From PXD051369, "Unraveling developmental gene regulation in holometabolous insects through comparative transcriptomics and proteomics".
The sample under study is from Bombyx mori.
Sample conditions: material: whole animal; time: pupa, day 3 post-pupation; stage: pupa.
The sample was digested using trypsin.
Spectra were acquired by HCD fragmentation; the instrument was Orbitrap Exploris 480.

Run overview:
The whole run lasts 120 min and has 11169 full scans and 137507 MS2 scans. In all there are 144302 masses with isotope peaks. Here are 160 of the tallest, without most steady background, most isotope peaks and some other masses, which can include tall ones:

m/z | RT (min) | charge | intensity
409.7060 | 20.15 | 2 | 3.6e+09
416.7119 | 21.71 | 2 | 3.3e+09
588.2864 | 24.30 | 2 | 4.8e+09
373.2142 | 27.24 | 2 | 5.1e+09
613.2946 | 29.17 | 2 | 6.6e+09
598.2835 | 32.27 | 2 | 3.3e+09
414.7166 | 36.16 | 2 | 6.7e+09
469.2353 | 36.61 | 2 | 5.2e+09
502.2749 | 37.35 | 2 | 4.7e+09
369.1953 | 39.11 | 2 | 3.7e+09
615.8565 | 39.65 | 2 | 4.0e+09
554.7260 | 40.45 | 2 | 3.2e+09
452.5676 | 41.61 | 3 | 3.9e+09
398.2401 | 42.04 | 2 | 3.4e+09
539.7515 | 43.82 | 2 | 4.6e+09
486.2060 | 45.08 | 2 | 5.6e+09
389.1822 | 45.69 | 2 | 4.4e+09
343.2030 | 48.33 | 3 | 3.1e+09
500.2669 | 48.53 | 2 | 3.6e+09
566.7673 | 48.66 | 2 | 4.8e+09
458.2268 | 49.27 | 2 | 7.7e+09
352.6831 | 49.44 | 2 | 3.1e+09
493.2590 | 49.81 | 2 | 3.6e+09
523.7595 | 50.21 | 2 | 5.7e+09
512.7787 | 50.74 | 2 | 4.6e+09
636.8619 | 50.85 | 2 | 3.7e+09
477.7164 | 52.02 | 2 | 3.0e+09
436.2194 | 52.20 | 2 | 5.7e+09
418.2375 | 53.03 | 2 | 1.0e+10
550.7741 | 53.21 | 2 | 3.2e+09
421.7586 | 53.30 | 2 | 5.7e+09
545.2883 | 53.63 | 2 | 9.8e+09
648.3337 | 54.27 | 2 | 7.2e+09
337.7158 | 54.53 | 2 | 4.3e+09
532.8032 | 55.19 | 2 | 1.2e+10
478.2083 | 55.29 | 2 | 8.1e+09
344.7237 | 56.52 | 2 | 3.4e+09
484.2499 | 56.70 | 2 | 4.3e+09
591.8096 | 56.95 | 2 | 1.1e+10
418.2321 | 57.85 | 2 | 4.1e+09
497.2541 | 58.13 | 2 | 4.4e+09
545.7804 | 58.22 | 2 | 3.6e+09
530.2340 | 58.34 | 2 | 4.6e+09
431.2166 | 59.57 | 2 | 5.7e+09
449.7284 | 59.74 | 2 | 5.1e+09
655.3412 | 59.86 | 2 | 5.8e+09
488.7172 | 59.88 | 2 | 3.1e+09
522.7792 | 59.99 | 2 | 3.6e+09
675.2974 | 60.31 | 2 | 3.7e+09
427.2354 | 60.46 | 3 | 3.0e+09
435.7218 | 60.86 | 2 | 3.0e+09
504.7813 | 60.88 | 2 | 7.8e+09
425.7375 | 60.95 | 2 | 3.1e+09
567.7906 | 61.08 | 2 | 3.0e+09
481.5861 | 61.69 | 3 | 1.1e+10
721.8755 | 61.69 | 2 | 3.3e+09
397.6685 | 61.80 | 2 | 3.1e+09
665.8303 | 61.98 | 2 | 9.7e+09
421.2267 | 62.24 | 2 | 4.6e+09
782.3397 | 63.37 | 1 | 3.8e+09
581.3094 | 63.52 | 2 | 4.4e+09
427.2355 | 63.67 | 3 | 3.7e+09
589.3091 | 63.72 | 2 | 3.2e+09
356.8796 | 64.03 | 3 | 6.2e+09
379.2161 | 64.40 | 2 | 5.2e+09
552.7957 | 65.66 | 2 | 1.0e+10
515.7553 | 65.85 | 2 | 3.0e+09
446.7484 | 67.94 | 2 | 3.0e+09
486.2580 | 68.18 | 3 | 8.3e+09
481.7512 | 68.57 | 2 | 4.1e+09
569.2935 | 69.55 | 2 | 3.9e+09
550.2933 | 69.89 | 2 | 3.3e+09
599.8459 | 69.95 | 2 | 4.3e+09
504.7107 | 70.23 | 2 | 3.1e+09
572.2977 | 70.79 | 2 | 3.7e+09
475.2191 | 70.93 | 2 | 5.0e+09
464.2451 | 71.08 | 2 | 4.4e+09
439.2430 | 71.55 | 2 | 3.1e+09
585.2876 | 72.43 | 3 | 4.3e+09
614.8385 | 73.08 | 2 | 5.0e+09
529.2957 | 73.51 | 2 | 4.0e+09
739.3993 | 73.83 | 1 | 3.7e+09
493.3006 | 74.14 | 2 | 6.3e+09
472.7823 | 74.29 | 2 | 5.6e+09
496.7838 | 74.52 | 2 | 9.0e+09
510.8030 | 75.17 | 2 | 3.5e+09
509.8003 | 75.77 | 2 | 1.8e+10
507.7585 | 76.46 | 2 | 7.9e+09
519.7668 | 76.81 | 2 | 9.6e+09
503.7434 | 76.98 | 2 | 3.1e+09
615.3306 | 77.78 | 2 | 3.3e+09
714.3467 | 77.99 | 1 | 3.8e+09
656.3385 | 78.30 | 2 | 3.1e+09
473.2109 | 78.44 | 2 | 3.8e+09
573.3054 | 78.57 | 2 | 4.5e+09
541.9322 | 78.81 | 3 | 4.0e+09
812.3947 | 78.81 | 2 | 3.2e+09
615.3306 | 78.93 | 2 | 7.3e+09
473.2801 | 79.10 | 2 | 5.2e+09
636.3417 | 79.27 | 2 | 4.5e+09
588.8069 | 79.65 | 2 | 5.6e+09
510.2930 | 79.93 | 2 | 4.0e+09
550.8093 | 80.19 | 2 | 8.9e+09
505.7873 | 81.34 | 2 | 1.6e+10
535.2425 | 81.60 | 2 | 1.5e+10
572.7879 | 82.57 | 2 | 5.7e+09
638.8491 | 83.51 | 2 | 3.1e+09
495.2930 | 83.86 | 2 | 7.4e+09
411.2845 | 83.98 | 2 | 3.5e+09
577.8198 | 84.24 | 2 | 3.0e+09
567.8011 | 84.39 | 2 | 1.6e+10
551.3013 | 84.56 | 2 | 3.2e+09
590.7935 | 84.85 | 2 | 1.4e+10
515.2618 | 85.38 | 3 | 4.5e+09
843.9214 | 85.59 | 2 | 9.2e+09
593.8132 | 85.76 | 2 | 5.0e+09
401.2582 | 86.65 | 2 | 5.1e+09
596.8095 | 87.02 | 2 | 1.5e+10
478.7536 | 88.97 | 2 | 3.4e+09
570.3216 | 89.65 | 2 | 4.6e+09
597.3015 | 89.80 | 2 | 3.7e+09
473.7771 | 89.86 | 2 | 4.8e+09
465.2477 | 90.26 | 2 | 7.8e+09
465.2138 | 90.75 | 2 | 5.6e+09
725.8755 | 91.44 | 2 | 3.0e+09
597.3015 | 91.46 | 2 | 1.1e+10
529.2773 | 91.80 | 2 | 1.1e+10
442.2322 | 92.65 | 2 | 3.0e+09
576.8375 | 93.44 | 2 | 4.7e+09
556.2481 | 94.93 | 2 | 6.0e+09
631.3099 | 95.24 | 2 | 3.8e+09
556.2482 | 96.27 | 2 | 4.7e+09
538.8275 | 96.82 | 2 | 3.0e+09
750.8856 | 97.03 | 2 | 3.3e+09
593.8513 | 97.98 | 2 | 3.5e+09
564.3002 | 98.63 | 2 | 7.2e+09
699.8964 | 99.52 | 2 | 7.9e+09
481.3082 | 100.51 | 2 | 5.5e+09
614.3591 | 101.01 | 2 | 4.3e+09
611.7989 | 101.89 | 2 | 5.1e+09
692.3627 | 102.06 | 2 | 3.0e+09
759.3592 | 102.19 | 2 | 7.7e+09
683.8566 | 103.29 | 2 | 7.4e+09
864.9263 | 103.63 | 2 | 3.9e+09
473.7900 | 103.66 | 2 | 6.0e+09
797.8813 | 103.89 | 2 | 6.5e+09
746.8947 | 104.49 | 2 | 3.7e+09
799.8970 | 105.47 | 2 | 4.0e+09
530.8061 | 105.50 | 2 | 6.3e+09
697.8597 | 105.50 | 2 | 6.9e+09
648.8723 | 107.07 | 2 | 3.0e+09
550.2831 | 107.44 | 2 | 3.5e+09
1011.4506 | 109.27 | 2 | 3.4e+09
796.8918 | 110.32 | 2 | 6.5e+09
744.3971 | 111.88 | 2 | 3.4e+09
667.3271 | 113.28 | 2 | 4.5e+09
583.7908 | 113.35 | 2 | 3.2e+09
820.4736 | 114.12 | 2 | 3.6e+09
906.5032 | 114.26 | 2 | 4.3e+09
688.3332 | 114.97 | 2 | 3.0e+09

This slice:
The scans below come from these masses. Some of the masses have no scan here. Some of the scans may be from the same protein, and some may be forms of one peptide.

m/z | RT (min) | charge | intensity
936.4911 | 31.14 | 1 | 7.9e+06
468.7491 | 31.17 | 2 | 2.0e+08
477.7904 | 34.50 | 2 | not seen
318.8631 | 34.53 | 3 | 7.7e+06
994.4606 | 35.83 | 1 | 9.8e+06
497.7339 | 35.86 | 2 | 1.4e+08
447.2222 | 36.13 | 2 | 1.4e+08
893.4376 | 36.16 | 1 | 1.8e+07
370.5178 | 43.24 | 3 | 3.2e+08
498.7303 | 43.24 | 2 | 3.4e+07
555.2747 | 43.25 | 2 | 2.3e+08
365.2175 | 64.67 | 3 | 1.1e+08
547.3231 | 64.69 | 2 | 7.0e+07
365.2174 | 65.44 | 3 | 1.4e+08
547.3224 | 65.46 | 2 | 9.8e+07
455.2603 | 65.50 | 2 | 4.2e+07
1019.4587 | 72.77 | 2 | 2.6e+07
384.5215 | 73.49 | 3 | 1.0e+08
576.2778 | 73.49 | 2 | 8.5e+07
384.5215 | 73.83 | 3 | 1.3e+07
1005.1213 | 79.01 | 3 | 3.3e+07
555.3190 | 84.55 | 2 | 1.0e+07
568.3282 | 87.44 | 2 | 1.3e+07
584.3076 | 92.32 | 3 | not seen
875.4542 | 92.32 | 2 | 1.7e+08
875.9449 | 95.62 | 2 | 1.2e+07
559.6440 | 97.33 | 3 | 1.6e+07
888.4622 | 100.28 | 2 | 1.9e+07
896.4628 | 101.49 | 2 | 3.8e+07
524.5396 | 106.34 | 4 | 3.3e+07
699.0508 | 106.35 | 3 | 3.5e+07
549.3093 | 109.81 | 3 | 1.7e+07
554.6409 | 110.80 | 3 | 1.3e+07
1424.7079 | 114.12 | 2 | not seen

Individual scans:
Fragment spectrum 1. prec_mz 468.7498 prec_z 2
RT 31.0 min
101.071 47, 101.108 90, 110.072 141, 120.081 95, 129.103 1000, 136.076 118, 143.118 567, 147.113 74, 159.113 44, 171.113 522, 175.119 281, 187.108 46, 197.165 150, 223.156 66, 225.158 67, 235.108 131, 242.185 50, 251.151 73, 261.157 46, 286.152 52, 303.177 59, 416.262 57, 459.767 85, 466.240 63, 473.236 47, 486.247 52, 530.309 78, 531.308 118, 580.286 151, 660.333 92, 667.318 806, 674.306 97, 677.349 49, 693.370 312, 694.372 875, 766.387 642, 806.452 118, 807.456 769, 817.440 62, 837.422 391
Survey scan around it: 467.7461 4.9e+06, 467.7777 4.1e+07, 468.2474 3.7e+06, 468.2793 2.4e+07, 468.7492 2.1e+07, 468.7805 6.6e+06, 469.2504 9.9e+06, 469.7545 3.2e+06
Ions assigned: 175.119 y1 | 303.177 y2 | 466.240 y3 | 580.286 y4 | 667.318 y5 | 766.387 y6 | 837.422 y7 | 171.113 b2 | 286.152 y2-NH3 | 143.118 a2 | 242.185 a3 | 159.113 internal-VS-CO | 187.108 internal-VS | 101.071 imm. Q | 136.076 imm. Y
Likeliest peptide: VAVSNYQR - 0.99

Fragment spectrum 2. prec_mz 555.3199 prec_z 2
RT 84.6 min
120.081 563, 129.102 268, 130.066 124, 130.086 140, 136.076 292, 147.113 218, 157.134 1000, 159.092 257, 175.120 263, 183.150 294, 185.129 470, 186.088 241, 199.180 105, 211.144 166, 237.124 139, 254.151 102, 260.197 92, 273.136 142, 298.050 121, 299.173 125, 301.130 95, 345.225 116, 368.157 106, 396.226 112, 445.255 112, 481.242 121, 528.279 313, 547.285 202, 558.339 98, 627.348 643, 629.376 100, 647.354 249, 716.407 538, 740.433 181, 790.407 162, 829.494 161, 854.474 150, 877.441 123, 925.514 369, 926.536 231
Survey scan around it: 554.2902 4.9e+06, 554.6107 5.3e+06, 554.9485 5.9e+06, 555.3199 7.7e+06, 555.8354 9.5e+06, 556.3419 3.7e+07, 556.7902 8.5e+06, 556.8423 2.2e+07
Ions assigned: 147.113 y1 | 260.197 y2 | 528.279 y4 | 627.348 y5 | 740.433 y6 | 854.474 y7 | 925.514 y8 | 185.129 b2 | 129.102 y1-H2O | 130.086 y1-NH3 | 396.226 y3-NH3 | 157.134 a2 | 299.173 internal-IAN | 368.157 internal-VDH(+15.99) | 481.242 internal-IVDH(+15.99)
Likeliest peptide: AIANIVDH(+15.99)LK - 0.75

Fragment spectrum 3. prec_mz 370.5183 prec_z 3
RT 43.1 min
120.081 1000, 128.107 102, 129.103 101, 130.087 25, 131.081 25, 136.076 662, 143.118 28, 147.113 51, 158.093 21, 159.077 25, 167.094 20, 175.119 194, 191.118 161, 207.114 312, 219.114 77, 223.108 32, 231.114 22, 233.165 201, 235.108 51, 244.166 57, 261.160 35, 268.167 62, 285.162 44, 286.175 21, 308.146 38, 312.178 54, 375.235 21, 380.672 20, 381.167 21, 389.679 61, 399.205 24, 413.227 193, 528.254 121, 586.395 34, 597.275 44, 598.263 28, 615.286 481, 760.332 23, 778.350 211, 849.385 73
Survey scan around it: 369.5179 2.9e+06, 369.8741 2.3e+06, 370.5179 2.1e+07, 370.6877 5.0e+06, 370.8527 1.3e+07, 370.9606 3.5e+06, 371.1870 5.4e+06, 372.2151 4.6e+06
Ions assigned: 175.119 y1 | 312.178 y2 | 413.227 y3 | 528.254 y4 | 615.286 y5 | 308.146 y5^2 | 778.350 y6 | 389.679 y6^2 | 849.385 y7 | 261.160 b2 | 158.093 y1-NH3 | 597.275 y5-H2O | 598.263 y5-NH3 | 760.332 y6-H2O | 380.672 y6-H2O^2 | 381.167 y6-NH3^2 | 233.165 a2 | 191.118 internal-FA-CO | 207.114 internal-AY-CO | 219.114 internal-FA | 235.108 internal-AY | 120.081 imm. F | 136.076 imm. Y
Likeliest peptide: LFAYSDTHR - 0.99

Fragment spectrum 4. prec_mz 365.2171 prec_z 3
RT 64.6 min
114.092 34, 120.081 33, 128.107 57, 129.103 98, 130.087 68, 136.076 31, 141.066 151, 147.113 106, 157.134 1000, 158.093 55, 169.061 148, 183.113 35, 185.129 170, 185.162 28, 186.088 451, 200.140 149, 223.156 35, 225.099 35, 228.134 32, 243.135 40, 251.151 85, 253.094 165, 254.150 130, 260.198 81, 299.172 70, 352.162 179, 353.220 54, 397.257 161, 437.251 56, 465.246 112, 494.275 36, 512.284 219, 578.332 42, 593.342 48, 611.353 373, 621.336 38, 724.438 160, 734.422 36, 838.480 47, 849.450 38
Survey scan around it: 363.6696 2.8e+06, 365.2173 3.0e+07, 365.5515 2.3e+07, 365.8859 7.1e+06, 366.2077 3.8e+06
Ions assigned: 147.113 y1 | 260.198 y2 | 397.257 y3 | 512.284 y4 | 611.353 y5 | 724.438 y6 | 838.480 y7 | 185.129 b2 | 129.103 y1-H2O | 130.087 y1-NH3 | 494.275 y4-H2O | 593.342 y5-H2O | 157.134 a2 | 158.093 internal-AN-CO | 186.088 internal-AN | 200.140 internal-NI-CO | 223.156 internal-HL-CO | 225.099 internal-DH-CO | 228.134 internal-NI | 251.151 internal-HL | 253.094 internal-DH | 299.172 internal-IAN | 352.162 internal-VDH | 465.246 internal-IVDH
Likeliest peptide: AIANIVDHLK - 0.99

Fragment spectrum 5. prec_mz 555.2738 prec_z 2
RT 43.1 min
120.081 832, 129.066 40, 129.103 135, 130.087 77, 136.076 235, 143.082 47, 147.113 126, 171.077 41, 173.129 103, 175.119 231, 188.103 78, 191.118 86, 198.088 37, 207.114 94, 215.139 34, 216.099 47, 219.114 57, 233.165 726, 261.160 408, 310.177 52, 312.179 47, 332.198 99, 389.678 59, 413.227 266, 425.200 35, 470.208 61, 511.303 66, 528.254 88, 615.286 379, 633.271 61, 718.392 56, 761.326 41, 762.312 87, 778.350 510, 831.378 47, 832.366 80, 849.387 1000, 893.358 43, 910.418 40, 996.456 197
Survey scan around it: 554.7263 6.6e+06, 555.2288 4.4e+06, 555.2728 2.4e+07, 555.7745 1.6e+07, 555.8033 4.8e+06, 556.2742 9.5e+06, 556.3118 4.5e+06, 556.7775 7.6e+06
The same neutral mass as scan 3, at another charge and at about the same time. Shared peaks include that scan's y1, y2, y3, y4, y5, y6, y6^2 and y7.
Ions assigned: 175.119 y1 | 312.179 y2 | 413.227 y3 | 528.254 y4 | 615.286 y5 | 778.350 y6 | 389.678 y6^2 | 849.387 y7 | 425.200 y7^2 | 996.456 y8 | 261.160 b2 | 332.198 b3 | 761.326 y6-NH3 | 831.378 y7-H2O | 832.366 y7-NH3 | 233.165 a2 | 191.118 internal-FA-CO | 219.114 internal-FA | 120.081 imm. F | 136.076 imm. Y
Likeliest peptide: LFAYSDTHR - 0.99

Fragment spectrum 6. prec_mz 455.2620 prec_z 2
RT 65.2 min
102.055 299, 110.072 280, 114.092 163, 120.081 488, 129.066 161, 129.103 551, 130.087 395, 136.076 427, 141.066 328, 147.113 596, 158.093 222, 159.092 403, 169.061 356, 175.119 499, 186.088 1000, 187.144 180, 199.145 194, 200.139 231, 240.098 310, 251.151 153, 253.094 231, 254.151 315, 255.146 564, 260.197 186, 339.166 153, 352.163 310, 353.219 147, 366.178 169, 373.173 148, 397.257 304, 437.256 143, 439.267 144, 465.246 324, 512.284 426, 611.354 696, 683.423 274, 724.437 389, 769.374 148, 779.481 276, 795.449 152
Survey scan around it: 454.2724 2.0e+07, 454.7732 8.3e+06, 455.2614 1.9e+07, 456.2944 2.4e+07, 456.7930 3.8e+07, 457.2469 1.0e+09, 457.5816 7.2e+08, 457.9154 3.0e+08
Against scan 4, this peptide measures about 184.12 Da lighter. Recurring here: scan 4's y1, y2, y3, y4, y5 and y6.
Ions assigned: 147.113 y1 | 260.197 y2 | 397.257 y3 | 512.284 y4 | 611.354 y5 | 724.437 y6 | 186.088 b2 | 129.103 y1-H2O | 130.087 y1-NH3 | 169.061 b2-NH3 | 158.093 a2 | 352.163 internal-VDH | 366.178 internal-DHL | 465.246 internal-IVDH | 110.072 imm. H
Likeliest peptide: ANIVDHLK - 0.99

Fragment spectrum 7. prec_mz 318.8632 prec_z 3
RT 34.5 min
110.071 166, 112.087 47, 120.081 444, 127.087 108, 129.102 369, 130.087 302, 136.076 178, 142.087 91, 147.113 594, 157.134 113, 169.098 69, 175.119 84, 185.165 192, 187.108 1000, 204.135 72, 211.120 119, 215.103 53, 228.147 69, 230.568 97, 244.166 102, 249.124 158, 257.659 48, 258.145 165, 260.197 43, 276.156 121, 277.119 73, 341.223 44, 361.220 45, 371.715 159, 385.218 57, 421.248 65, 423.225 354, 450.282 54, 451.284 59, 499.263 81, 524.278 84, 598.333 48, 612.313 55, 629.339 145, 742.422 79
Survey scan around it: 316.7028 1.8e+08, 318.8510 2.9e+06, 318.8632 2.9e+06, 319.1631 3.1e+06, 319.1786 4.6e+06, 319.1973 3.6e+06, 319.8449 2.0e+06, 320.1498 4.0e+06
Ions assigned: 147.113 y1 | 244.166 y2 | 257.659 y4^2 | 629.339 y5 | 742.422 y6 | 371.715 y6^2 | 421.248 y7^2 | 129.102 y1-H2O | 130.087 y1-NH3 | 612.313 y5-NH3 | 185.165 a2 | 385.218 internal-LDR | 499.263 internal-LDRN | 112.087 imm. R-NH3
Likeliest peptide: LVLDRNPK - 0.99

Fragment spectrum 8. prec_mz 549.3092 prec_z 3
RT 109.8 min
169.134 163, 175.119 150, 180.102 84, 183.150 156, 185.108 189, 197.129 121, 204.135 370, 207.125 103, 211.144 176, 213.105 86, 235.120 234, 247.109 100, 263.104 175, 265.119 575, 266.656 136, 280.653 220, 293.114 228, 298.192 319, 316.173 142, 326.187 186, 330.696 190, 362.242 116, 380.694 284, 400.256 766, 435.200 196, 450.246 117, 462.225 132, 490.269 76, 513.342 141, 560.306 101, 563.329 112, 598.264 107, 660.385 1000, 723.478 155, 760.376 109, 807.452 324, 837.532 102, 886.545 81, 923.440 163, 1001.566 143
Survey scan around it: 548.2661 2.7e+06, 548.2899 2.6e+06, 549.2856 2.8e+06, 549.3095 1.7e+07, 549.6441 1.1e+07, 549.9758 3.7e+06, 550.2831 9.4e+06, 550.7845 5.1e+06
Ions assigned: 204.135 y2 | 400.256 y4 | 513.342 y5 | 723.478 y7 | 362.242 y7^2 | 886.545 y8 | 326.187 b2 | 560.306 b4 | 280.653 b4^2 | 316.173 b5^2 | 760.376 b6 | 380.694 b6^2 | 923.440 b7 | 462.225 b7^2 | 298.192 a2 | 435.200 internal-PHAE | 598.264 internal-PHAEY
Likeliest peptide: (+26.02)-IWPHAEYPLIPVGK - 0.85

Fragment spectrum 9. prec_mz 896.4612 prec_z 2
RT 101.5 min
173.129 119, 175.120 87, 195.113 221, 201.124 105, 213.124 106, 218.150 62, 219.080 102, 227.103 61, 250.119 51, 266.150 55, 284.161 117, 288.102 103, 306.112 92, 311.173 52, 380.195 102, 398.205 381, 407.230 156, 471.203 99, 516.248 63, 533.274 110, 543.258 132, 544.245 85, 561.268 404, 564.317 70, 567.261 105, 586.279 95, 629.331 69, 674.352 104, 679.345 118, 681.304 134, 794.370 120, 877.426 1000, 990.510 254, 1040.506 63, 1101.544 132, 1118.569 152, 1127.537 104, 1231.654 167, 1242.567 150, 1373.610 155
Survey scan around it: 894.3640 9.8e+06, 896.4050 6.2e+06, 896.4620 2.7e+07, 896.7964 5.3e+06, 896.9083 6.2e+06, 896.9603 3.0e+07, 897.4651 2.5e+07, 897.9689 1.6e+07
Ions assigned: 407.230 y3 | 567.261 y4 | 681.304 y5 | 877.426 y7 | 990.510 y8 | 1118.569 y9 | 1231.654 y10 | 213.124 b2 | 284.161 b3 | 398.205 b4 | 561.268 b5 | 674.352 b6 | 1101.544 y9-NH3 | 195.113 b2-H2O | 266.150 b3-H2O | 380.195 b4-H2O | 543.258 b5-H2O | 544.245 b5-NH3 | 533.274 a5 | 311.173 internal-PVN | 471.203 internal-PVNC(+57.02)
Likeliest peptide: (+42.01)-LGANYLQIPVNC(+57.02)PYK - 0.80

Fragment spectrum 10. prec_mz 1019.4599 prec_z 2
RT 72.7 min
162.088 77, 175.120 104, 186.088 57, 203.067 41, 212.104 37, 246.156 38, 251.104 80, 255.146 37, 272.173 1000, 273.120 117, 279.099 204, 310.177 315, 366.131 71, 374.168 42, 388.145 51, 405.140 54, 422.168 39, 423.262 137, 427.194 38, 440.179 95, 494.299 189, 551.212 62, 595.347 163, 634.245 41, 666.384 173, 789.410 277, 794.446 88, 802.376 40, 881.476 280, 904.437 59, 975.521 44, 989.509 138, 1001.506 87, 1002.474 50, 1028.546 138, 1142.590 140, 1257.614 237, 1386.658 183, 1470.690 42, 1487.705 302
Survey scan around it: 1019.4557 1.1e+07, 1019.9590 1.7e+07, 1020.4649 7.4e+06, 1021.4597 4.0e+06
Ions assigned: 310.177 y2 | 423.262 y3 | 494.299 y4 | 595.347 y5 | 666.384 y6 | 794.446 y7 | 881.476 y8 | 1028.546 y9 | 1142.590 y10 | 1257.614 y11 | 1386.658 y12 | 1487.705 y13 | 279.099 b2 | 366.131 b3 | 551.212 b5 | 1470.690 y13-NH3 | 405.140 b4-H2O | 634.245 b6-H2O | 251.104 a2 | 186.088 internal-GQ | 203.067 internal-DS | 273.120 internal-SGQ | 374.168 internal-SGQT | 388.145 internal-DSGQ
Likeliest peptide: YDSGQTEDNFSQATALYK - 0.99

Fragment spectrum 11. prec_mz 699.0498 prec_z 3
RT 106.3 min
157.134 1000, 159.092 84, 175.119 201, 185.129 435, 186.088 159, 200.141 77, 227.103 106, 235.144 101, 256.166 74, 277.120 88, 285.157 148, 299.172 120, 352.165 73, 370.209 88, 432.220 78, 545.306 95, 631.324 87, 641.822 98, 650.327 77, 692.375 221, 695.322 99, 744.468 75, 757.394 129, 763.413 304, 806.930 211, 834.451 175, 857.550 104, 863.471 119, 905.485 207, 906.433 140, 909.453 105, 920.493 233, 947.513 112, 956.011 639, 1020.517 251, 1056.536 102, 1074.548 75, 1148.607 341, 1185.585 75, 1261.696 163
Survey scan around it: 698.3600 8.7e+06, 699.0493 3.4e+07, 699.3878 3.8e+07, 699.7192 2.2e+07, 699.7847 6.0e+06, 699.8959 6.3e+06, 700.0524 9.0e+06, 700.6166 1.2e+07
Ions assigned: 175.119 y1 | 432.220 y3 | 545.306 y4 | 692.375 y5 | 763.413 y6 | 905.485 y8 | 1020.517 y9 | 1148.607 y10 | 757.394 y13^2 | 806.930 y14^2 | 863.471 y15^2 | 920.493 y16^2 | 956.011 y17^2 | 185.129 b2 | 256.166 b3 | 370.209 b4 | 834.451 b8 | 1261.696 b12 | 157.134 a2 | 186.088 internal-AN | 299.172 internal-IAN | 352.165 internal-VDH
Likeliest peptide: AIANIVDHLKDAAAFIQER - 0.99

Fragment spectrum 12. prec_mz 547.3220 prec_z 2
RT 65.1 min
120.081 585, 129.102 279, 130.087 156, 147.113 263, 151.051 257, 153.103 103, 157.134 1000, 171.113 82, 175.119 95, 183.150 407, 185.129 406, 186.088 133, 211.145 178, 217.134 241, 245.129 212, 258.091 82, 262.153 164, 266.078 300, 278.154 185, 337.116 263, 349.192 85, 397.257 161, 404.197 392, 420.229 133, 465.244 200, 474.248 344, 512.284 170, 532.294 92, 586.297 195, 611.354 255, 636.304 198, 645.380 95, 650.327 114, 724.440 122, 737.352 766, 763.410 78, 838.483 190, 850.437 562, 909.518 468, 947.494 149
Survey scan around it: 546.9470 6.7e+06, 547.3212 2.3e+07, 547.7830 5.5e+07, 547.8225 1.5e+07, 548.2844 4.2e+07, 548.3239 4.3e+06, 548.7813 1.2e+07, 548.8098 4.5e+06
The same neutral mass as scan 4, at another charge. Shared peaks include that scan's b2, y1, y3, y4, y5, y6 and y7.
Ions assigned: 147.113 y1 | 397.257 y3 | 512.284 y4 | 611.354 y5 | 724.440 y6 | 838.483 y7 | 909.518 y8 | 185.129 b2 | 129.102 y1-H2O | 130.087 y1-NH3 | 157.134 a2 | 465.244 internal-IVDH
Likeliest peptide: AIANIVDHLK - 0.99
Another precursor seems to contribute: FPLTSEAAMK/2 at m/z 547.78, with 245.129 b2 | 278.154 y2 | 349.192 y3 | 420.229 y4 | 636.304 y6 | 737.352 y7 | 850.437 y8 | 947.494 y9

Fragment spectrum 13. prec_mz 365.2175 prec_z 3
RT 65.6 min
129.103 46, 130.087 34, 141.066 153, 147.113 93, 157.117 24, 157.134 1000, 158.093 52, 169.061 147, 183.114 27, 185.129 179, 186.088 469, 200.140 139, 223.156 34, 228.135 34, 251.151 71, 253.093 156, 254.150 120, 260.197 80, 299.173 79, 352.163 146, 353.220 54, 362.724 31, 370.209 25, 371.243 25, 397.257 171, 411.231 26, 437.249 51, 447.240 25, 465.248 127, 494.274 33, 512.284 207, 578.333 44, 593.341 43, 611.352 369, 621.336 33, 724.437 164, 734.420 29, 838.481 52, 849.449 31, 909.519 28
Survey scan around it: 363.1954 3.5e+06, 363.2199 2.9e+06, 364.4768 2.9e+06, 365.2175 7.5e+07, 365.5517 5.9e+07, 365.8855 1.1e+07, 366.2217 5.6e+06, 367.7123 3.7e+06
The same precursor as scan 4. Recurring here: that scan's b2, y1, y2, y3, y4, y5, y6 and y7.
Ions assigned: 147.113 y1 | 260.197 y2 | 397.257 y3 | 512.284 y4 | 611.352 y5 | 724.437 y6 | 362.724 y6^2 | 838.481 y7 | 909.519 y8 | 185.129 b2 | 370.209 b4 | 129.103 y1-H2O | 130.087 y1-NH3 | 494.274 y4-H2O | 593.341 y5-H2O | 411.231 y7-NH3^2 | 157.134 a2 | 158.093 internal-AN-CO | 186.088 internal-AN | 200.140 internal-NI-CO | 223.156 internal-HL-CO | 228.135 internal-NI | 251.151 internal-HL | 253.093 internal-DH | 299.173 internal-IAN | 352.163 internal-VDH | 465.248 internal-IVDH
Likeliest peptide: AIANIVDHLK - 0.99

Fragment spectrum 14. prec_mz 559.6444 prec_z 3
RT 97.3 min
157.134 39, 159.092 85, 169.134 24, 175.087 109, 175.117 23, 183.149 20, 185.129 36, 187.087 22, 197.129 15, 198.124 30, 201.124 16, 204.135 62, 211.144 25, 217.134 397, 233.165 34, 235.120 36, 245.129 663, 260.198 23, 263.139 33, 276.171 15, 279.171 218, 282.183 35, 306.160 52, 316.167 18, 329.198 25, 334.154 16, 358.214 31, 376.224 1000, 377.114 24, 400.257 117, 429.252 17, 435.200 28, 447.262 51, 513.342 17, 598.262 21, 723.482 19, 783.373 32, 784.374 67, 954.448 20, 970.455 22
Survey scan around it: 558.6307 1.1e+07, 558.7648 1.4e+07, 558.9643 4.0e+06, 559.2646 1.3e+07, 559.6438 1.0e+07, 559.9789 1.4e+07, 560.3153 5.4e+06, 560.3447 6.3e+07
Ions assigned: 204.135 y2 | 400.257 y4 | 513.342 y5 | 723.482 y7 | 954.448 b7 | 329.198 a2 | 159.092 imm. W
Likeliest peptide: (+57.02)-IWPHAEYPLIPVGK - 0.30 or IWPH(+57.02)AEYPLIPVGK - 0.05
Localization is not certain.

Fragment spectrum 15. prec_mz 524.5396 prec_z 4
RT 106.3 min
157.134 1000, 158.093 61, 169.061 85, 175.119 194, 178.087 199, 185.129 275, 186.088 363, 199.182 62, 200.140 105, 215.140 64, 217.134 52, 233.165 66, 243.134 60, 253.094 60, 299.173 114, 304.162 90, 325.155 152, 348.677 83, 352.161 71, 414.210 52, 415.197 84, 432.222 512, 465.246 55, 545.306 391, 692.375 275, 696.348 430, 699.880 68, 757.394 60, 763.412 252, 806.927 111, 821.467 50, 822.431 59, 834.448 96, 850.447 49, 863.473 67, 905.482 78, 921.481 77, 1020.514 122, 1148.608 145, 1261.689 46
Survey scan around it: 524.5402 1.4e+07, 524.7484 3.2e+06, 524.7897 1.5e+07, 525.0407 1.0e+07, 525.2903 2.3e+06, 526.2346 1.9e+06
The same neutral mass as scan 11, in a different charge state and at about the same time. Shared peaks include that scan's y5, y6, y8, y9, y10, y13^2, y14^2 and y15^2.
Ions assigned: 175.119 y1 | 304.162 y2 | 432.222 y3 | 545.306 y4 | 692.375 y5 | 763.412 y6 | 905.482 y8 | 1020.514 y9 | 1148.608 y10 | 699.880 y12^2 | 757.394 y13^2 | 806.927 y14^2 | 863.473 y15^2 | 185.129 b2 | 834.448 b8 | 1261.689 b12 | 158.093 y1-NH3 | 414.210 y3-H2O | 415.197 y3-NH3 | 157.134 a2 | 186.088 internal-AN | 253.094 internal-DH | 299.173 internal-IAN | 352.161 internal-VDH | 465.246 internal-IVDH
Likeliest peptide: AIANIVDHLKDAAAFIQER - 0.99

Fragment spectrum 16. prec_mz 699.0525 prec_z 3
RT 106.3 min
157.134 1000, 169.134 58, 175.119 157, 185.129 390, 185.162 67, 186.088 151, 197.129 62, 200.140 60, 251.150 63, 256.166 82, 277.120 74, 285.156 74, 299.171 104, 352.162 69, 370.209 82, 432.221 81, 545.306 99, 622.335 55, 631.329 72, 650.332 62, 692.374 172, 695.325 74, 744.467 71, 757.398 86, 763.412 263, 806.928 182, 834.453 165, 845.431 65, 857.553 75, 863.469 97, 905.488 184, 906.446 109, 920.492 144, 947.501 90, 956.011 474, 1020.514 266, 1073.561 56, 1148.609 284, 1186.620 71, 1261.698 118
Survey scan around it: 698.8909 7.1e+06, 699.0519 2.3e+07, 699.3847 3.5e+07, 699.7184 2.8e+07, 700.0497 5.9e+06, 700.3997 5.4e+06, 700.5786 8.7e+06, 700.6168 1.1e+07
The same neutral mass as scan 15, in a different charge state and at about the same time. Shared peaks include scan 15's y5, y6, y8, y9, y10, y13^2, y14^2 and y15^2.
Ions assigned: 175.119 y1 | 432.221 y3 | 545.306 y4 | 692.374 y5 | 763.412 y6 | 905.488 y8 | 1020.514 y9 | 1148.609 y10 | 757.398 y13^2 | 806.928 y14^2 | 863.469 y15^2 | 920.492 y16^2 | 956.011 y17^2 | 185.129 b2 | 256.166 b3 | 370.209 b4 | 834.453 b8 | 1261.698 b12 | 947.501 y17-NH3^2 | 157.134 a2 | 186.088 internal-AN | 251.150 internal-HL | 299.171 internal-IAN | 352.162 internal-VDH
Likeliest peptide: AIANIVDHLKDAAAFIQER - 0.99

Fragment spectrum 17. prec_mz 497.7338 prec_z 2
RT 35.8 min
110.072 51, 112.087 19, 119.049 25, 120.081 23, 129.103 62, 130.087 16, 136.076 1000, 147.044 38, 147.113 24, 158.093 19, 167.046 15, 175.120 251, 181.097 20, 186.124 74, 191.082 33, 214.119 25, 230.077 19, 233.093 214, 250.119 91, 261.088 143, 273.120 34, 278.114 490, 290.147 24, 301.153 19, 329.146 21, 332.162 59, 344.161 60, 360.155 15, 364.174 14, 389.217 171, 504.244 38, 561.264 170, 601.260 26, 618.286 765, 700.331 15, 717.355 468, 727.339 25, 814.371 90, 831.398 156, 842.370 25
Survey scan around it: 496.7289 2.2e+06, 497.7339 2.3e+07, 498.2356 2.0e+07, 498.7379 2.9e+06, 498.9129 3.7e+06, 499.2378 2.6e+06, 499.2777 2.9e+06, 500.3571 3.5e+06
Ions assigned: 175.120 y1 | 290.147 y2 | 389.217 y3 | 504.244 y4 | 561.264 y5 | 618.286 y6 | 717.355 y7 | 831.398 y8 | 278.114 b2 | 158.093 y1-NH3 | 273.120 y2-NH3 | 601.260 y6-NH3 | 700.331 y7-NH3 | 814.371 y8-NH3 | 261.088 b2-NH3 | 360.155 b3-NH3 | 250.119 a2 | 186.124 internal-NV-CO | 214.119 internal-NV | 230.077 internal-GGD | 329.146 internal-VGGD | 112.087 imm. R-NH3 | 136.076 imm. Y
Likeliest peptide: YNVGGDVDR - 0.99

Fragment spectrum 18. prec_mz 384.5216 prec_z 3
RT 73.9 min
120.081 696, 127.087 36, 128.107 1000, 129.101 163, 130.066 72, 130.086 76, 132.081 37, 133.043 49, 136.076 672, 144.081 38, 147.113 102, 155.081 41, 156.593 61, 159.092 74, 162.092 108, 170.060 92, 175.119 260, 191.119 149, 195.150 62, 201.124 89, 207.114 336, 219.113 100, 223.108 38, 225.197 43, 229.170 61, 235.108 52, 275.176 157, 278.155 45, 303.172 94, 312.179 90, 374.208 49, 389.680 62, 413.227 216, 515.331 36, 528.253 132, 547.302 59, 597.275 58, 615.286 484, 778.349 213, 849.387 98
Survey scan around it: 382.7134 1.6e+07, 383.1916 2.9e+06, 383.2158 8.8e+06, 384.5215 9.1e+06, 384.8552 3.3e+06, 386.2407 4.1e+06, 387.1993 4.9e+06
Against scan 3, this peptide measures about 42.01 Da heavier. Shared peaks include that scan's y1, y2, y3, y4, y5, y6, y6^2 and y7. Shifted by that mass: that scan's b2 to 303.172.
Ions assigned: 175.119 y1 | 312.179 y2 | 156.593 y2^2 | 413.227 y3 | 207.114 y3^2 | 528.253 y4 | 615.286 y5 | 778.349 y6 | 389.680 y6^2 | 849.387 y7 | 303.172 b2 | 374.208 b3 | 597.275 y5-H2O | 128.107 a1 | 275.176 a2 | 191.119 internal-FA-CO | 219.113 internal-FA | 235.108 internal-AY | 120.081 imm. F | 136.076 imm. Y
Likeliest peptide: (+42.01)-LFAYSDTHR - 0.85

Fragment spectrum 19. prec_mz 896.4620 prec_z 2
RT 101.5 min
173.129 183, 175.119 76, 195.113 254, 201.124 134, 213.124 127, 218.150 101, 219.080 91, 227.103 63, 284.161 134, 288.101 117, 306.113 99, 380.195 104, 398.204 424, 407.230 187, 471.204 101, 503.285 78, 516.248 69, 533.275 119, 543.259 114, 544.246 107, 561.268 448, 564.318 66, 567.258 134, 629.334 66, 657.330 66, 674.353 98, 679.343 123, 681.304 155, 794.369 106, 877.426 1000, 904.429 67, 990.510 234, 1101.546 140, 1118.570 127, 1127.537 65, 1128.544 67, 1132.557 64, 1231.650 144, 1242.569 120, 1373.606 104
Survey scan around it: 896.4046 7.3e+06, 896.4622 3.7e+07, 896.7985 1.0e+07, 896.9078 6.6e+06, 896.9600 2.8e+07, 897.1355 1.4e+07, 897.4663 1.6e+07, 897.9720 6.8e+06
Ions assigned: 407.230 y3 | 567.258 y4 | 681.304 y5 | 877.426 y7 | 990.510 y8 | 1118.570 y9 | 1231.650 y10 | 213.124 b2 | 284.161 b3 | 398.204 b4 | 561.268 b5 | 674.353 b6 | 1101.546 y9-NH3 | 195.113 b2-H2O | 380.195 b4-H2O | 543.259 b5-H2O | 544.246 b5-NH3 | 657.330 b6-NH3 | 533.275 a5 | 471.204 internal-PVNC(+57.02)
Likeliest peptide: (+42.01)-LGANYLQIPVNC(+57.02)PYK - 0.85

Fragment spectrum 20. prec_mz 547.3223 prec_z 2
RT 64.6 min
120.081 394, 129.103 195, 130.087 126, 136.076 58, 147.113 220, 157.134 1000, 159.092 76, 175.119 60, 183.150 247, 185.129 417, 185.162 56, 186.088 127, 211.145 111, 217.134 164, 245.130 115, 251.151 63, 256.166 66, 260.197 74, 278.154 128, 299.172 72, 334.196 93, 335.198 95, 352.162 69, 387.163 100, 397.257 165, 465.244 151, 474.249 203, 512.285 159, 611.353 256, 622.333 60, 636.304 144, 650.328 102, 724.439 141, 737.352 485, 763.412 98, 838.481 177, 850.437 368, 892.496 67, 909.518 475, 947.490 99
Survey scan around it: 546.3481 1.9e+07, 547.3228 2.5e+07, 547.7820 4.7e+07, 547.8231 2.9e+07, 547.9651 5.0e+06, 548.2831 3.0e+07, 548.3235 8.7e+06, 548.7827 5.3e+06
The same neutral mass as scan 4, at another charge and at about the same time. Shared peaks include scan 4's b2, y1, y2, y3, y4, y5, y6 and y7.
Ions assigned: 147.113 y1 | 260.197 y2 | 397.257 y3 | 512.285 y4 | 611.353 y5 | 724.439 y6 | 838.481 y7 | 909.518 y8 | 185.129 b2 | 256.166 b3 | 129.103 y1-H2O | 130.087 y1-NH3 | 892.496 y8-NH3 | 157.134 a2 | 186.088 internal-AN | 251.151 internal-HL | 299.172 internal-IAN | 352.162 internal-VDH | 465.244 internal-IVDH
Likeliest peptide: AIANIVDHLK - 0.99
Another precursor seems to contribute: FPLTSEAAMK/2 at m/z 547.78, with 245.130 b2 | 278.154 y2 | 636.304 y6 | 737.352 y7 | 850.437 y8 | 947.490 y9

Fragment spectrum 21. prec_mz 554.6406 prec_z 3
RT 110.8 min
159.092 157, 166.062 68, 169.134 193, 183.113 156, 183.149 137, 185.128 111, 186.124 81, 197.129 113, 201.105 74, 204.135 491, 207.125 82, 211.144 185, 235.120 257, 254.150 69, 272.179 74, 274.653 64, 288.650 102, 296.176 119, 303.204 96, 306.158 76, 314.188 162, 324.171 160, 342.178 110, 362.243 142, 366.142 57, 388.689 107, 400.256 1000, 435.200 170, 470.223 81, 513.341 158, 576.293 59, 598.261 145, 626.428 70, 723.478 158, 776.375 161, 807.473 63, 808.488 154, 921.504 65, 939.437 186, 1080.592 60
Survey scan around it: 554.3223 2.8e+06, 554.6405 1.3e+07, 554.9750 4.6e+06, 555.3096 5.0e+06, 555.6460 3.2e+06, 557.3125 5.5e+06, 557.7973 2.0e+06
Compared with scan 8, the neutral mass is about 15.99 Da heavier. Shared peaks include that scan's y2, y4, y5, y7 and y7^2. Shifted by that mass, divided by the ion's charge: that scan's b4 to 576.293, b4^2 to 288.650, b5^2 to 324.171, b6 to 776.375, b6^2 to 388.689.
Ions assigned: 204.135 y2 | 303.204 y3 | 400.256 y4 | 513.341 y5 | 626.428 y6 | 723.478 y7 | 362.243 y7^2 | 576.293 b4 | 288.650 b4^2 | 324.171 b5^2 | 776.375 b6 | 388.689 b6^2 | 939.437 b7 | 470.223 b7^2 | 186.124 y2-H2O | 314.188 a2 | 169.134 internal-PV-CO | 183.149 internal-PL-CO | 197.129 internal-PV | 207.125 internal-PH-CO | 211.144 internal-PL | 235.120 internal-PH | 254.150 internal-PVG | 306.158 internal-PHA | 435.200 internal-PHAE | 598.261 internal-PHAEY | 159.092 imm. W
Likeliest peptide: (+42.01)-IWPHAEYPLIPVGK - 0.85

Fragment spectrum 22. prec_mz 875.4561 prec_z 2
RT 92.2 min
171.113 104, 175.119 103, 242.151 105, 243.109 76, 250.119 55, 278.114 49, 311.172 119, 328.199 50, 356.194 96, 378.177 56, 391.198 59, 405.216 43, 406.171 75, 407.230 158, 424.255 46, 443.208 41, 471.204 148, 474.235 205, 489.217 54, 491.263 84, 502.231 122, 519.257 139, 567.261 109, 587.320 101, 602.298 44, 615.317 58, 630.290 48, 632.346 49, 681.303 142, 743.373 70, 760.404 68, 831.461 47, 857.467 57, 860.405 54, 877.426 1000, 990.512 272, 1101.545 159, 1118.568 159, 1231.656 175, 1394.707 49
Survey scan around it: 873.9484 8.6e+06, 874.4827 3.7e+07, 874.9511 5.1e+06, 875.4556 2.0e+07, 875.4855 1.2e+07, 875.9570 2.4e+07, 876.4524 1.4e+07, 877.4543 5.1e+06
Against scan 19, the neutral mass is about 42.01 Da lighter. Shared peaks include that scan's y3, y4, y5, y7, y8, y9 and y10. Shifted by that mass: that scan's b2 to 171.113, b3 to 242.151, b4 to 356.194, b5 to 519.257, b6 to 632.346.
Ions assigned: 407.230 y3 | 567.261 y4 | 681.303 y5 | 877.426 y7 | 990.512 y8 | 1118.568 y9 | 1231.656 y10 | 1394.707 y11 | 171.113 b2 | 242.151 b3 | 356.194 b4 | 519.257 b5 | 632.346 b6 | 760.404 b7 | 860.405 y7-NH3 | 1101.545 y9-NH3 | 502.231 b5-NH3 | 615.317 b6-NH3 | 743.373 b7-NH3 | 328.199 a4 | 491.263 a5 | 243.109 internal-GAN | 250.119 internal-NY-CO | 278.114 internal-NY | 311.172 internal-PVN | 391.198 internal-NYL | 405.216 internal-YLQ | 406.171 internal-GANY | 424.255 internal-IPVN | 471.204 internal-PVNC(+57.02)
Likeliest peptide: LGANYLQIPVNC(+57.02)PYK - 0.99

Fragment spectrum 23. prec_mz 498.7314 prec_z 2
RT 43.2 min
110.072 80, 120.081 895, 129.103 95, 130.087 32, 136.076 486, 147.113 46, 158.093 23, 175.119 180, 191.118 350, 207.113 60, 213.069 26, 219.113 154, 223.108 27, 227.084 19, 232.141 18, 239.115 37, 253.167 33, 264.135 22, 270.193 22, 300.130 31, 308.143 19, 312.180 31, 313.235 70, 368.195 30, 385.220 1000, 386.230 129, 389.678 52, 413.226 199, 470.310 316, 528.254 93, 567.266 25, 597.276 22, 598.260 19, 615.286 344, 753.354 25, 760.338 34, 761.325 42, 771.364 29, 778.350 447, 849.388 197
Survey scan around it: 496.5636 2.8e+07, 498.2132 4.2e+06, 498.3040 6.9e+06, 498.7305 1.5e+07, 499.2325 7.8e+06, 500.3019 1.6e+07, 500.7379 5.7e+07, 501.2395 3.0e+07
Against scan 5, this peptide measures about 113.08 Da lighter. The two peak together, so the shorter may have broken off the longer in the ion source. The peaks in common include scan 5's y1, y2, y3, y4, y5, y6, y6^2 and y7. Moved by the same mass: scan 5's b3 to 219.113 (b2 here).
Ions assigned: 175.119 y1 | 312.180 y2 | 413.226 y3 | 528.254 y4 | 615.286 y5 | 308.143 y5^2 | 778.350 y6 | 389.678 y6^2 | 849.388 y7 | 219.113 b2 | 158.093 y1-NH3 | 597.276 y5-H2O | 598.260 y5-NH3 | 760.338 y6-H2O | 761.325 y6-NH3 | 191.118 a2 | 239.115 internal-TH | 110.072 imm. H | 120.081 imm. F | 136.076 imm. Y
Likeliest peptide: FAYSDTHR - 0.99

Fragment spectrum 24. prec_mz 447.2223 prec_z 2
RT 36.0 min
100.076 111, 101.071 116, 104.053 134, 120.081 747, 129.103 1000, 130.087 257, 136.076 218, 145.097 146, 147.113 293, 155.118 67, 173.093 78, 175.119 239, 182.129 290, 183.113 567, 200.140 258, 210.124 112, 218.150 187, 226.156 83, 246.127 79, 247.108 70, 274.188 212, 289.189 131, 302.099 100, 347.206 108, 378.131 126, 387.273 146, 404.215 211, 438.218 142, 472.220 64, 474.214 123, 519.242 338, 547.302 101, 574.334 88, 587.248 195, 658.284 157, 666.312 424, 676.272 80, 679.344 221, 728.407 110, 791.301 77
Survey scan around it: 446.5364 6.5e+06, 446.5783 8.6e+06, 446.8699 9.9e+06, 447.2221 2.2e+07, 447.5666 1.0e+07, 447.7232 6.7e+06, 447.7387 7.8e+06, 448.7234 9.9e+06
Ions assigned: 147.113 y1 | 218.150 y2 | 289.189 y3 | 404.215 y4 | 519.242 y5 | 666.312 y6 | 129.103 y1-H2O | 130.087 y1-NH3 | 210.124 b2-H2O | 472.220 b4-H2O | 587.248 b5-H2O | 658.284 b6-H2O | 101.071 a1 | 200.140 a2 | 347.206 a3 | 438.218 precursor-H2O^2 | 302.099 internal-DDA | 378.131 internal-FDD | 120.081 imm. F
Likeliest peptide: QVFDDAAK - 0.99
Another precursor seems to contribute: RMGESDDC(+57.02)IVR/3 at m/z 446.54, with 175.119 y1 | 274.188 y2 | 387.273 y3 | 474.214 b4 | 547.302 y4 | 676.272 b6 | 791.301 b7

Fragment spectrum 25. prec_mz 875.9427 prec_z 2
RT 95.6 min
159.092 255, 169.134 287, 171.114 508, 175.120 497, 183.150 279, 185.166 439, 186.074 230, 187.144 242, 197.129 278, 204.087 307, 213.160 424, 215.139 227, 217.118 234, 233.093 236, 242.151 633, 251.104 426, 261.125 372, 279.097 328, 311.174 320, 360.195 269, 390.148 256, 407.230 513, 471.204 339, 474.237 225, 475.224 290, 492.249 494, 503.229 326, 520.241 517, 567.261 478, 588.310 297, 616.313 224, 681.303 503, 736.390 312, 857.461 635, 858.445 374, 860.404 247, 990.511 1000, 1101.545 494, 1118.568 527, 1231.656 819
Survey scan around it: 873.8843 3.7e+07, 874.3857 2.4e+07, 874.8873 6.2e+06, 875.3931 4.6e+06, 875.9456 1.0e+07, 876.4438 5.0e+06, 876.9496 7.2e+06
Compared with scan 22, the neutral mass is about 0.97 Da heavier. Shared peaks include scan 22's b2, b3, y3, y4, y5, y8, y9 and y10. Shifted by that mass: that scan's b5 to 520.241.
Ions assigned: 407.230 y3 | 567.261 y4 | 681.303 y5 | 990.511 y8 | 1118.568 y9 | 1231.656 y10 | 171.114 b2 | 242.151 b3 | 520.241 b5 | 860.404 y7-NH3 | 1101.545 y9-NH3 | 492.249 a5 | 311.174 internal-PVN | 471.204 internal-PVNC(+57.02)
Likeliest peptide: LGAN(+0.98)YLQIPVNC(+57.02)PYK - 0.95

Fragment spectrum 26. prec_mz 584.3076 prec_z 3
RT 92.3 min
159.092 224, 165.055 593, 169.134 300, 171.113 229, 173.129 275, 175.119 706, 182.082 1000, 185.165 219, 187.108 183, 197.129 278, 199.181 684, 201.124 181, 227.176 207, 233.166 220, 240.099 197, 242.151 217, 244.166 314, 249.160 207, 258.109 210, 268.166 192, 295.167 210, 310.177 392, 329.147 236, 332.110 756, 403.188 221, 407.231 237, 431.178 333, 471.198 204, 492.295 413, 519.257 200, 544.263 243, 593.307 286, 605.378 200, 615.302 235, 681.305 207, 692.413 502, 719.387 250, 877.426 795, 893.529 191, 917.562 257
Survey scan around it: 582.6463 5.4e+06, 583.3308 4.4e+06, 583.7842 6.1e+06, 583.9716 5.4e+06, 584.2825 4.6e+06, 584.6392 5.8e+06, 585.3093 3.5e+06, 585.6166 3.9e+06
Ions assigned: 310.177 y2 | 407.231 y3 | 681.305 y5 | 877.426 y7 | 171.113 b2 | 242.151 b3 | 519.257 b5
Likeliest peptide: LGANYLQIPVNC(+57.02)PYK isolated at M+1 - 0.99

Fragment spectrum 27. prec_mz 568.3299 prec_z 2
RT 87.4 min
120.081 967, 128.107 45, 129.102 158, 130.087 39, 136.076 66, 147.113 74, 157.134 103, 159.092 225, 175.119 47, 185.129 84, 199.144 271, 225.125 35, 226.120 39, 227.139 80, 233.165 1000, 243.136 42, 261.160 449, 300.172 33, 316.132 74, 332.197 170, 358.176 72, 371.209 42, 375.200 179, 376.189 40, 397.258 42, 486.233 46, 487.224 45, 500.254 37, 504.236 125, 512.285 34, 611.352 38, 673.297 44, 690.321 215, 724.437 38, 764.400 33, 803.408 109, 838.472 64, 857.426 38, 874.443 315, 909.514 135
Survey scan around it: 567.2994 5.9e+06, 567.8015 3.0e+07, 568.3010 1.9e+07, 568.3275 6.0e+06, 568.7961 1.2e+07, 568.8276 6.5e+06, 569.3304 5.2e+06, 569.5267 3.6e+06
Ions assigned: 147.113 y1 | 397.258 y3 | 512.285 y4 | 611.352 y5 | 724.437 y6 | 838.472 y7 | 909.514 y8 | 227.139 b2 | 129.102 y1-H2O | 130.087 y1-NH3 | 199.144 a2
Likeliest peptide: (+42.01)-AIANIVDHLK - 0.35

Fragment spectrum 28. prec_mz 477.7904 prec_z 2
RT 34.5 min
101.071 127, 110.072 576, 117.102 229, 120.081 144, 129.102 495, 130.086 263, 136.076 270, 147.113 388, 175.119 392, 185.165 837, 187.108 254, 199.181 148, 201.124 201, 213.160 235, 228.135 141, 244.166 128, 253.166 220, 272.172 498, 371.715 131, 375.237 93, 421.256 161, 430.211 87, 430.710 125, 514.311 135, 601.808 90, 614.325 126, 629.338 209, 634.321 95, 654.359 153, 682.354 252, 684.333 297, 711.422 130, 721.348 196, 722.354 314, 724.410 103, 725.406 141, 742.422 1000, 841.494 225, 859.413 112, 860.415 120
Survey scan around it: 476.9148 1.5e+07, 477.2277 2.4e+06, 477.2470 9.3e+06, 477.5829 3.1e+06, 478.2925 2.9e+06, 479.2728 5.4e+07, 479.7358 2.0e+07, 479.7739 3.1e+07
The same neutral mass as scan 7, at another charge and at about the same time. Shared peaks include that scan's y1, y2, y5, y6 and y6^2.
Ions assigned: 147.113 y1 | 244.166 y2 | 514.311 y4 | 629.338 y5 | 742.422 y6 | 371.715 y6^2 | 841.494 y7 | 213.160 b2 | 711.422 b6 | 129.102 y1-H2O | 130.086 y1-NH3 | 724.410 y6-H2O | 185.165 a2
Likeliest peptide: LVLDRNPK - 0.99

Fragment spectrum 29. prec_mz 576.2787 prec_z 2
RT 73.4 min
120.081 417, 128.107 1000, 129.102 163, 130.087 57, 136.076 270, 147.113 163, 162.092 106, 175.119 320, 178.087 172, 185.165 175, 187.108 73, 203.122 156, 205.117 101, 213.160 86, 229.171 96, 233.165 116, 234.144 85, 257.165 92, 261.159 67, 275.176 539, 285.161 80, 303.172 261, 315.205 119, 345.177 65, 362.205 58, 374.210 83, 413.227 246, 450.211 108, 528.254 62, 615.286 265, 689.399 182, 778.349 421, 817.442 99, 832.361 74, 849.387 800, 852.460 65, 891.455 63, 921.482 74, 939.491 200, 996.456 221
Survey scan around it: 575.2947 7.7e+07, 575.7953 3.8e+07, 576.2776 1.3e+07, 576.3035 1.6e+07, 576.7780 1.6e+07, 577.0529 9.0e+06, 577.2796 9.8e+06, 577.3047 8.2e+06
Same neutral mass as scan 18, at another charge. The peaks in common include scan 18's b2, b3, y1, y3, y4, y5, y6 and y7.
Ions assigned: 175.119 y1 | 413.227 y3 | 528.254 y4 | 615.286 y5 | 778.349 y6 | 849.387 y7 | 996.456 y8 | 303.172 b2 | 374.210 b3 | 832.361 y7-NH3 | 285.161 b2-H2O | 128.107 a1 | 275.176 a2 | 120.081 imm. F | 136.076 imm. Y
Likeliest peptide: (+42.01)-LFAYSDTHR - 0.85

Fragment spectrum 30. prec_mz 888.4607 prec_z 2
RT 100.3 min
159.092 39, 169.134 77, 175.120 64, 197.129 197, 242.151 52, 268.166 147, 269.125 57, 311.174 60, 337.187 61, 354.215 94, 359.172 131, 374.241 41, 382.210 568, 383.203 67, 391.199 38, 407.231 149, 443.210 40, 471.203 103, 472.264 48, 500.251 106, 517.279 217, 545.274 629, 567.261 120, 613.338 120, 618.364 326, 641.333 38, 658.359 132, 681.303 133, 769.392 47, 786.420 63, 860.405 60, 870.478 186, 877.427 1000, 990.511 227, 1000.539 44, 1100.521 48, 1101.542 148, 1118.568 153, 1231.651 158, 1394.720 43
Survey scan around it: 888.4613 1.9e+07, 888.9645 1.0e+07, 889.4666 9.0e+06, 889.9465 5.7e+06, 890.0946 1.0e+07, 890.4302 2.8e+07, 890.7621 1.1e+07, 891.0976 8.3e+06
Against scan 22, the neutral mass is about 26.01 Da heavier. The peaks in common include that scan's y3, y4, y5, y7, y8, y9, y10 and y11. Moved by the same mass: that scan's b2 to 197.129, b3 to 268.166, b4 to 382.210, b5 to 545.274, b6 to 658.359.
Ions assigned: 407.231 y3 | 567.261 y4 | 681.303 y5 | 877.427 y7 | 990.511 y8 | 1118.568 y9 | 1231.651 y10 | 1394.720 y11 | 197.129 b2 | 268.166 b3 | 382.210 b4 | 545.274 b5 | 658.359 b6 | 786.420 b7 | 860.405 y7-NH3 | 1101.542 y9-NH3 | 641.333 b6-NH3 | 769.392 b7-NH3 | 169.134 a2 | 354.215 a4 | 517.279 a5 | 242.151 internal-LQ | 311.174 internal-PVN | 391.199 internal-NYL | 471.203 internal-PVNC(+57.02)
Likeliest peptide: (+26.02)-LGANYLQIPVNC(+57.02)PYK - 0.90

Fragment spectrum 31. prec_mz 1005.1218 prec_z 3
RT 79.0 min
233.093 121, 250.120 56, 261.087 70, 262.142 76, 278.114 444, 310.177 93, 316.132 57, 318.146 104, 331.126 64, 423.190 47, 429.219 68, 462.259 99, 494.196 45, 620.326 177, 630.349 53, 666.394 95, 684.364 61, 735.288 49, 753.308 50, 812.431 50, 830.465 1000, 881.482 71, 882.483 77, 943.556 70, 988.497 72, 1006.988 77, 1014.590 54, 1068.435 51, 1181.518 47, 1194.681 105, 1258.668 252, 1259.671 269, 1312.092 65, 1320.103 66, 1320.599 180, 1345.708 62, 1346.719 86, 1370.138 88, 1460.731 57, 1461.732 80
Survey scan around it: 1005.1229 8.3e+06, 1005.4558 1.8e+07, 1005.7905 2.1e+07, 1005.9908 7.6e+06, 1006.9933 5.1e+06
Against scan 10, this peptide measures about 975.44 Da heavier. Shared peaks include scan 10's y2, y6 and y8.
Ions assigned: 310.177 y2 | 666.394 y6 | 881.482 y8 | 278.114 b2 | 261.087 b2-NH3 | 250.120 a2 | 882.483 y8 iso1
Likeliest peptide: YNVGGDVDRYDSGQTEDNFSQATALYK - 0.60
Another precursor seems to contribute: ATYSQDSPM(+15.99)AIPISASIDK/2 at m/z 1005.99, with 423.190 b4 | 462.259 y4 | 620.326 y6 | 753.308 b7 | 830.465 y8 | 1014.590 y10 | 1068.435 b10 | 1181.518 b11 | 1258.668 y12 | 1345.708 y13 | 1460.731 y14

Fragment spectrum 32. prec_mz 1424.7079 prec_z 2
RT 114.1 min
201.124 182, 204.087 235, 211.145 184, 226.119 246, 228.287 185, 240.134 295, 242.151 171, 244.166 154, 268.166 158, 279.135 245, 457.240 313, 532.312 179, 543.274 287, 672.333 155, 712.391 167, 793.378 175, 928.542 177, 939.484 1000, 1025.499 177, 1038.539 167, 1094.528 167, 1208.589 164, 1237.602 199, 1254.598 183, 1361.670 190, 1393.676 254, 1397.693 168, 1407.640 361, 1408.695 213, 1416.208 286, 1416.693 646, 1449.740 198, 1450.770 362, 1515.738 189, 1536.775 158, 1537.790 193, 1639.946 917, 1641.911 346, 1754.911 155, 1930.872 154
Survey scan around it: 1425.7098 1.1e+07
Ions assigned: 543.274 y5 | 672.333 y6 | 939.484 y9 | 1038.539 y10 | 1449.740 y14 | 1536.775 y15 | 1754.911 y17 | 1094.528 b9 | 1416.208 precursor-NH3^2 | 268.166 internal-PGI | 1537.790 y15 iso1
Likeliest peptide: NYFAEVEQIAFSPSNLVPGIEPSPDK - 0.90

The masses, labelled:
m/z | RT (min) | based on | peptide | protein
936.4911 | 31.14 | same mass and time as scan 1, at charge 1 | VAVSNYQR | CAT
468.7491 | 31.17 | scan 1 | VAVSNYQR | CAT
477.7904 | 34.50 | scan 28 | LVLDRNPK | CAT
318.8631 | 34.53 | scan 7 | LVLDRNPK | CAT
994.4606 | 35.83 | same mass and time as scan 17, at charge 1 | YNVGGDVDR | CAT
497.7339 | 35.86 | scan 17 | YNVGGDVDR | CAT
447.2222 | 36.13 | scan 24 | QVFDDAAK | CAT
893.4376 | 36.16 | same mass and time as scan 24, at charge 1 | QVFDDAAK | CAT
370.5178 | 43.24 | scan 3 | LFAYSDTHR | CAT
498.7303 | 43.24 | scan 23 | FAYSDTHR | CAT
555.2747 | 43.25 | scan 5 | LFAYSDTHR | CAT
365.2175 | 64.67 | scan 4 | AIANIVDHLK | CAT
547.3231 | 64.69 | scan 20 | AIANIVDHLK | CAT
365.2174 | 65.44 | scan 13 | AIANIVDHLK | CAT
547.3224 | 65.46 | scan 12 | AIANIVDHLK | CAT
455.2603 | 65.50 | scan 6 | ANIVDHLK | CAT
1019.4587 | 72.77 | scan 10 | YDSGQTEDNFSQATALYK | CAT
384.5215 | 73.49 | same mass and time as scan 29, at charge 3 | (+42.01)-LFAYSDTHR | CAT
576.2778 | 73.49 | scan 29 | (+42.01)-LFAYSDTHR | CAT
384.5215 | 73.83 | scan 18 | (+42.01)-LFAYSDTHR | CAT
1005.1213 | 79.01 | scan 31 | YNVGGDVDRYDSGQTEDNFSQATALYK (uncertain) | CAT, if the peptide is right
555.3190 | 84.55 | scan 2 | AIANIVDH(+15.99)LK (uncertain) | CAT, if the peptide is right
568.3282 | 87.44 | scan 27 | (+42.01)-AIANIVDHLK (only a guess) | CAT, if the peptide is right
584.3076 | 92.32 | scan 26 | LGANYLQIPVNC(+57.02)PYK isolated at M+1 | CAT
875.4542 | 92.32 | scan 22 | LGANYLQIPVNC(+57.02)PYK | CAT
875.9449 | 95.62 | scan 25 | LGAN(+0.98)YLQIPVNC(+57.02)PYK | CAT
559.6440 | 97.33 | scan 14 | (+57.02)-IWPHAEYPLIPVGK (only a guess) | CAT, if the peptide is right
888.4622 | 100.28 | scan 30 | (+26.02)-LGANYLQIPVNC(+57.02)PYK | CAT
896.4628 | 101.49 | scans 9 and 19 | (+42.01)-LGANYLQIPVNC(+57.02)PYK | CAT
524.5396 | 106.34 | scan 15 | AIANIVDHLKDAAAFIQER | CAT
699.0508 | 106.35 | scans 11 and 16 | AIANIVDHLKDAAAFIQER | CAT
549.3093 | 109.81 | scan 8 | (+26.02)-IWPHAEYPLIPVGK | CAT
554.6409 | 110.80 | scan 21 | (+42.01)-IWPHAEYPLIPVGK | CAT
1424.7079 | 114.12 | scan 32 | NYFAEVEQIAFSPSNLVPGIEPSPDK | CAT

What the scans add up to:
- Scans 1, 3, 4, 5, 6, 7, 8, 10, 11, 12, 13, 15, 16, 17, 18, 19, 20, 21, 22, 23, 24, 25, 26, 28, 29, 30 and 32: 13 peptides of Catalase (CAT, Q68AP5). These scans cover residues 300-347, 353-361, 364-386, 422-456 and 459-477 of its 507 residues. Scans 2, 9, 14, 27 and 31 may belong here too.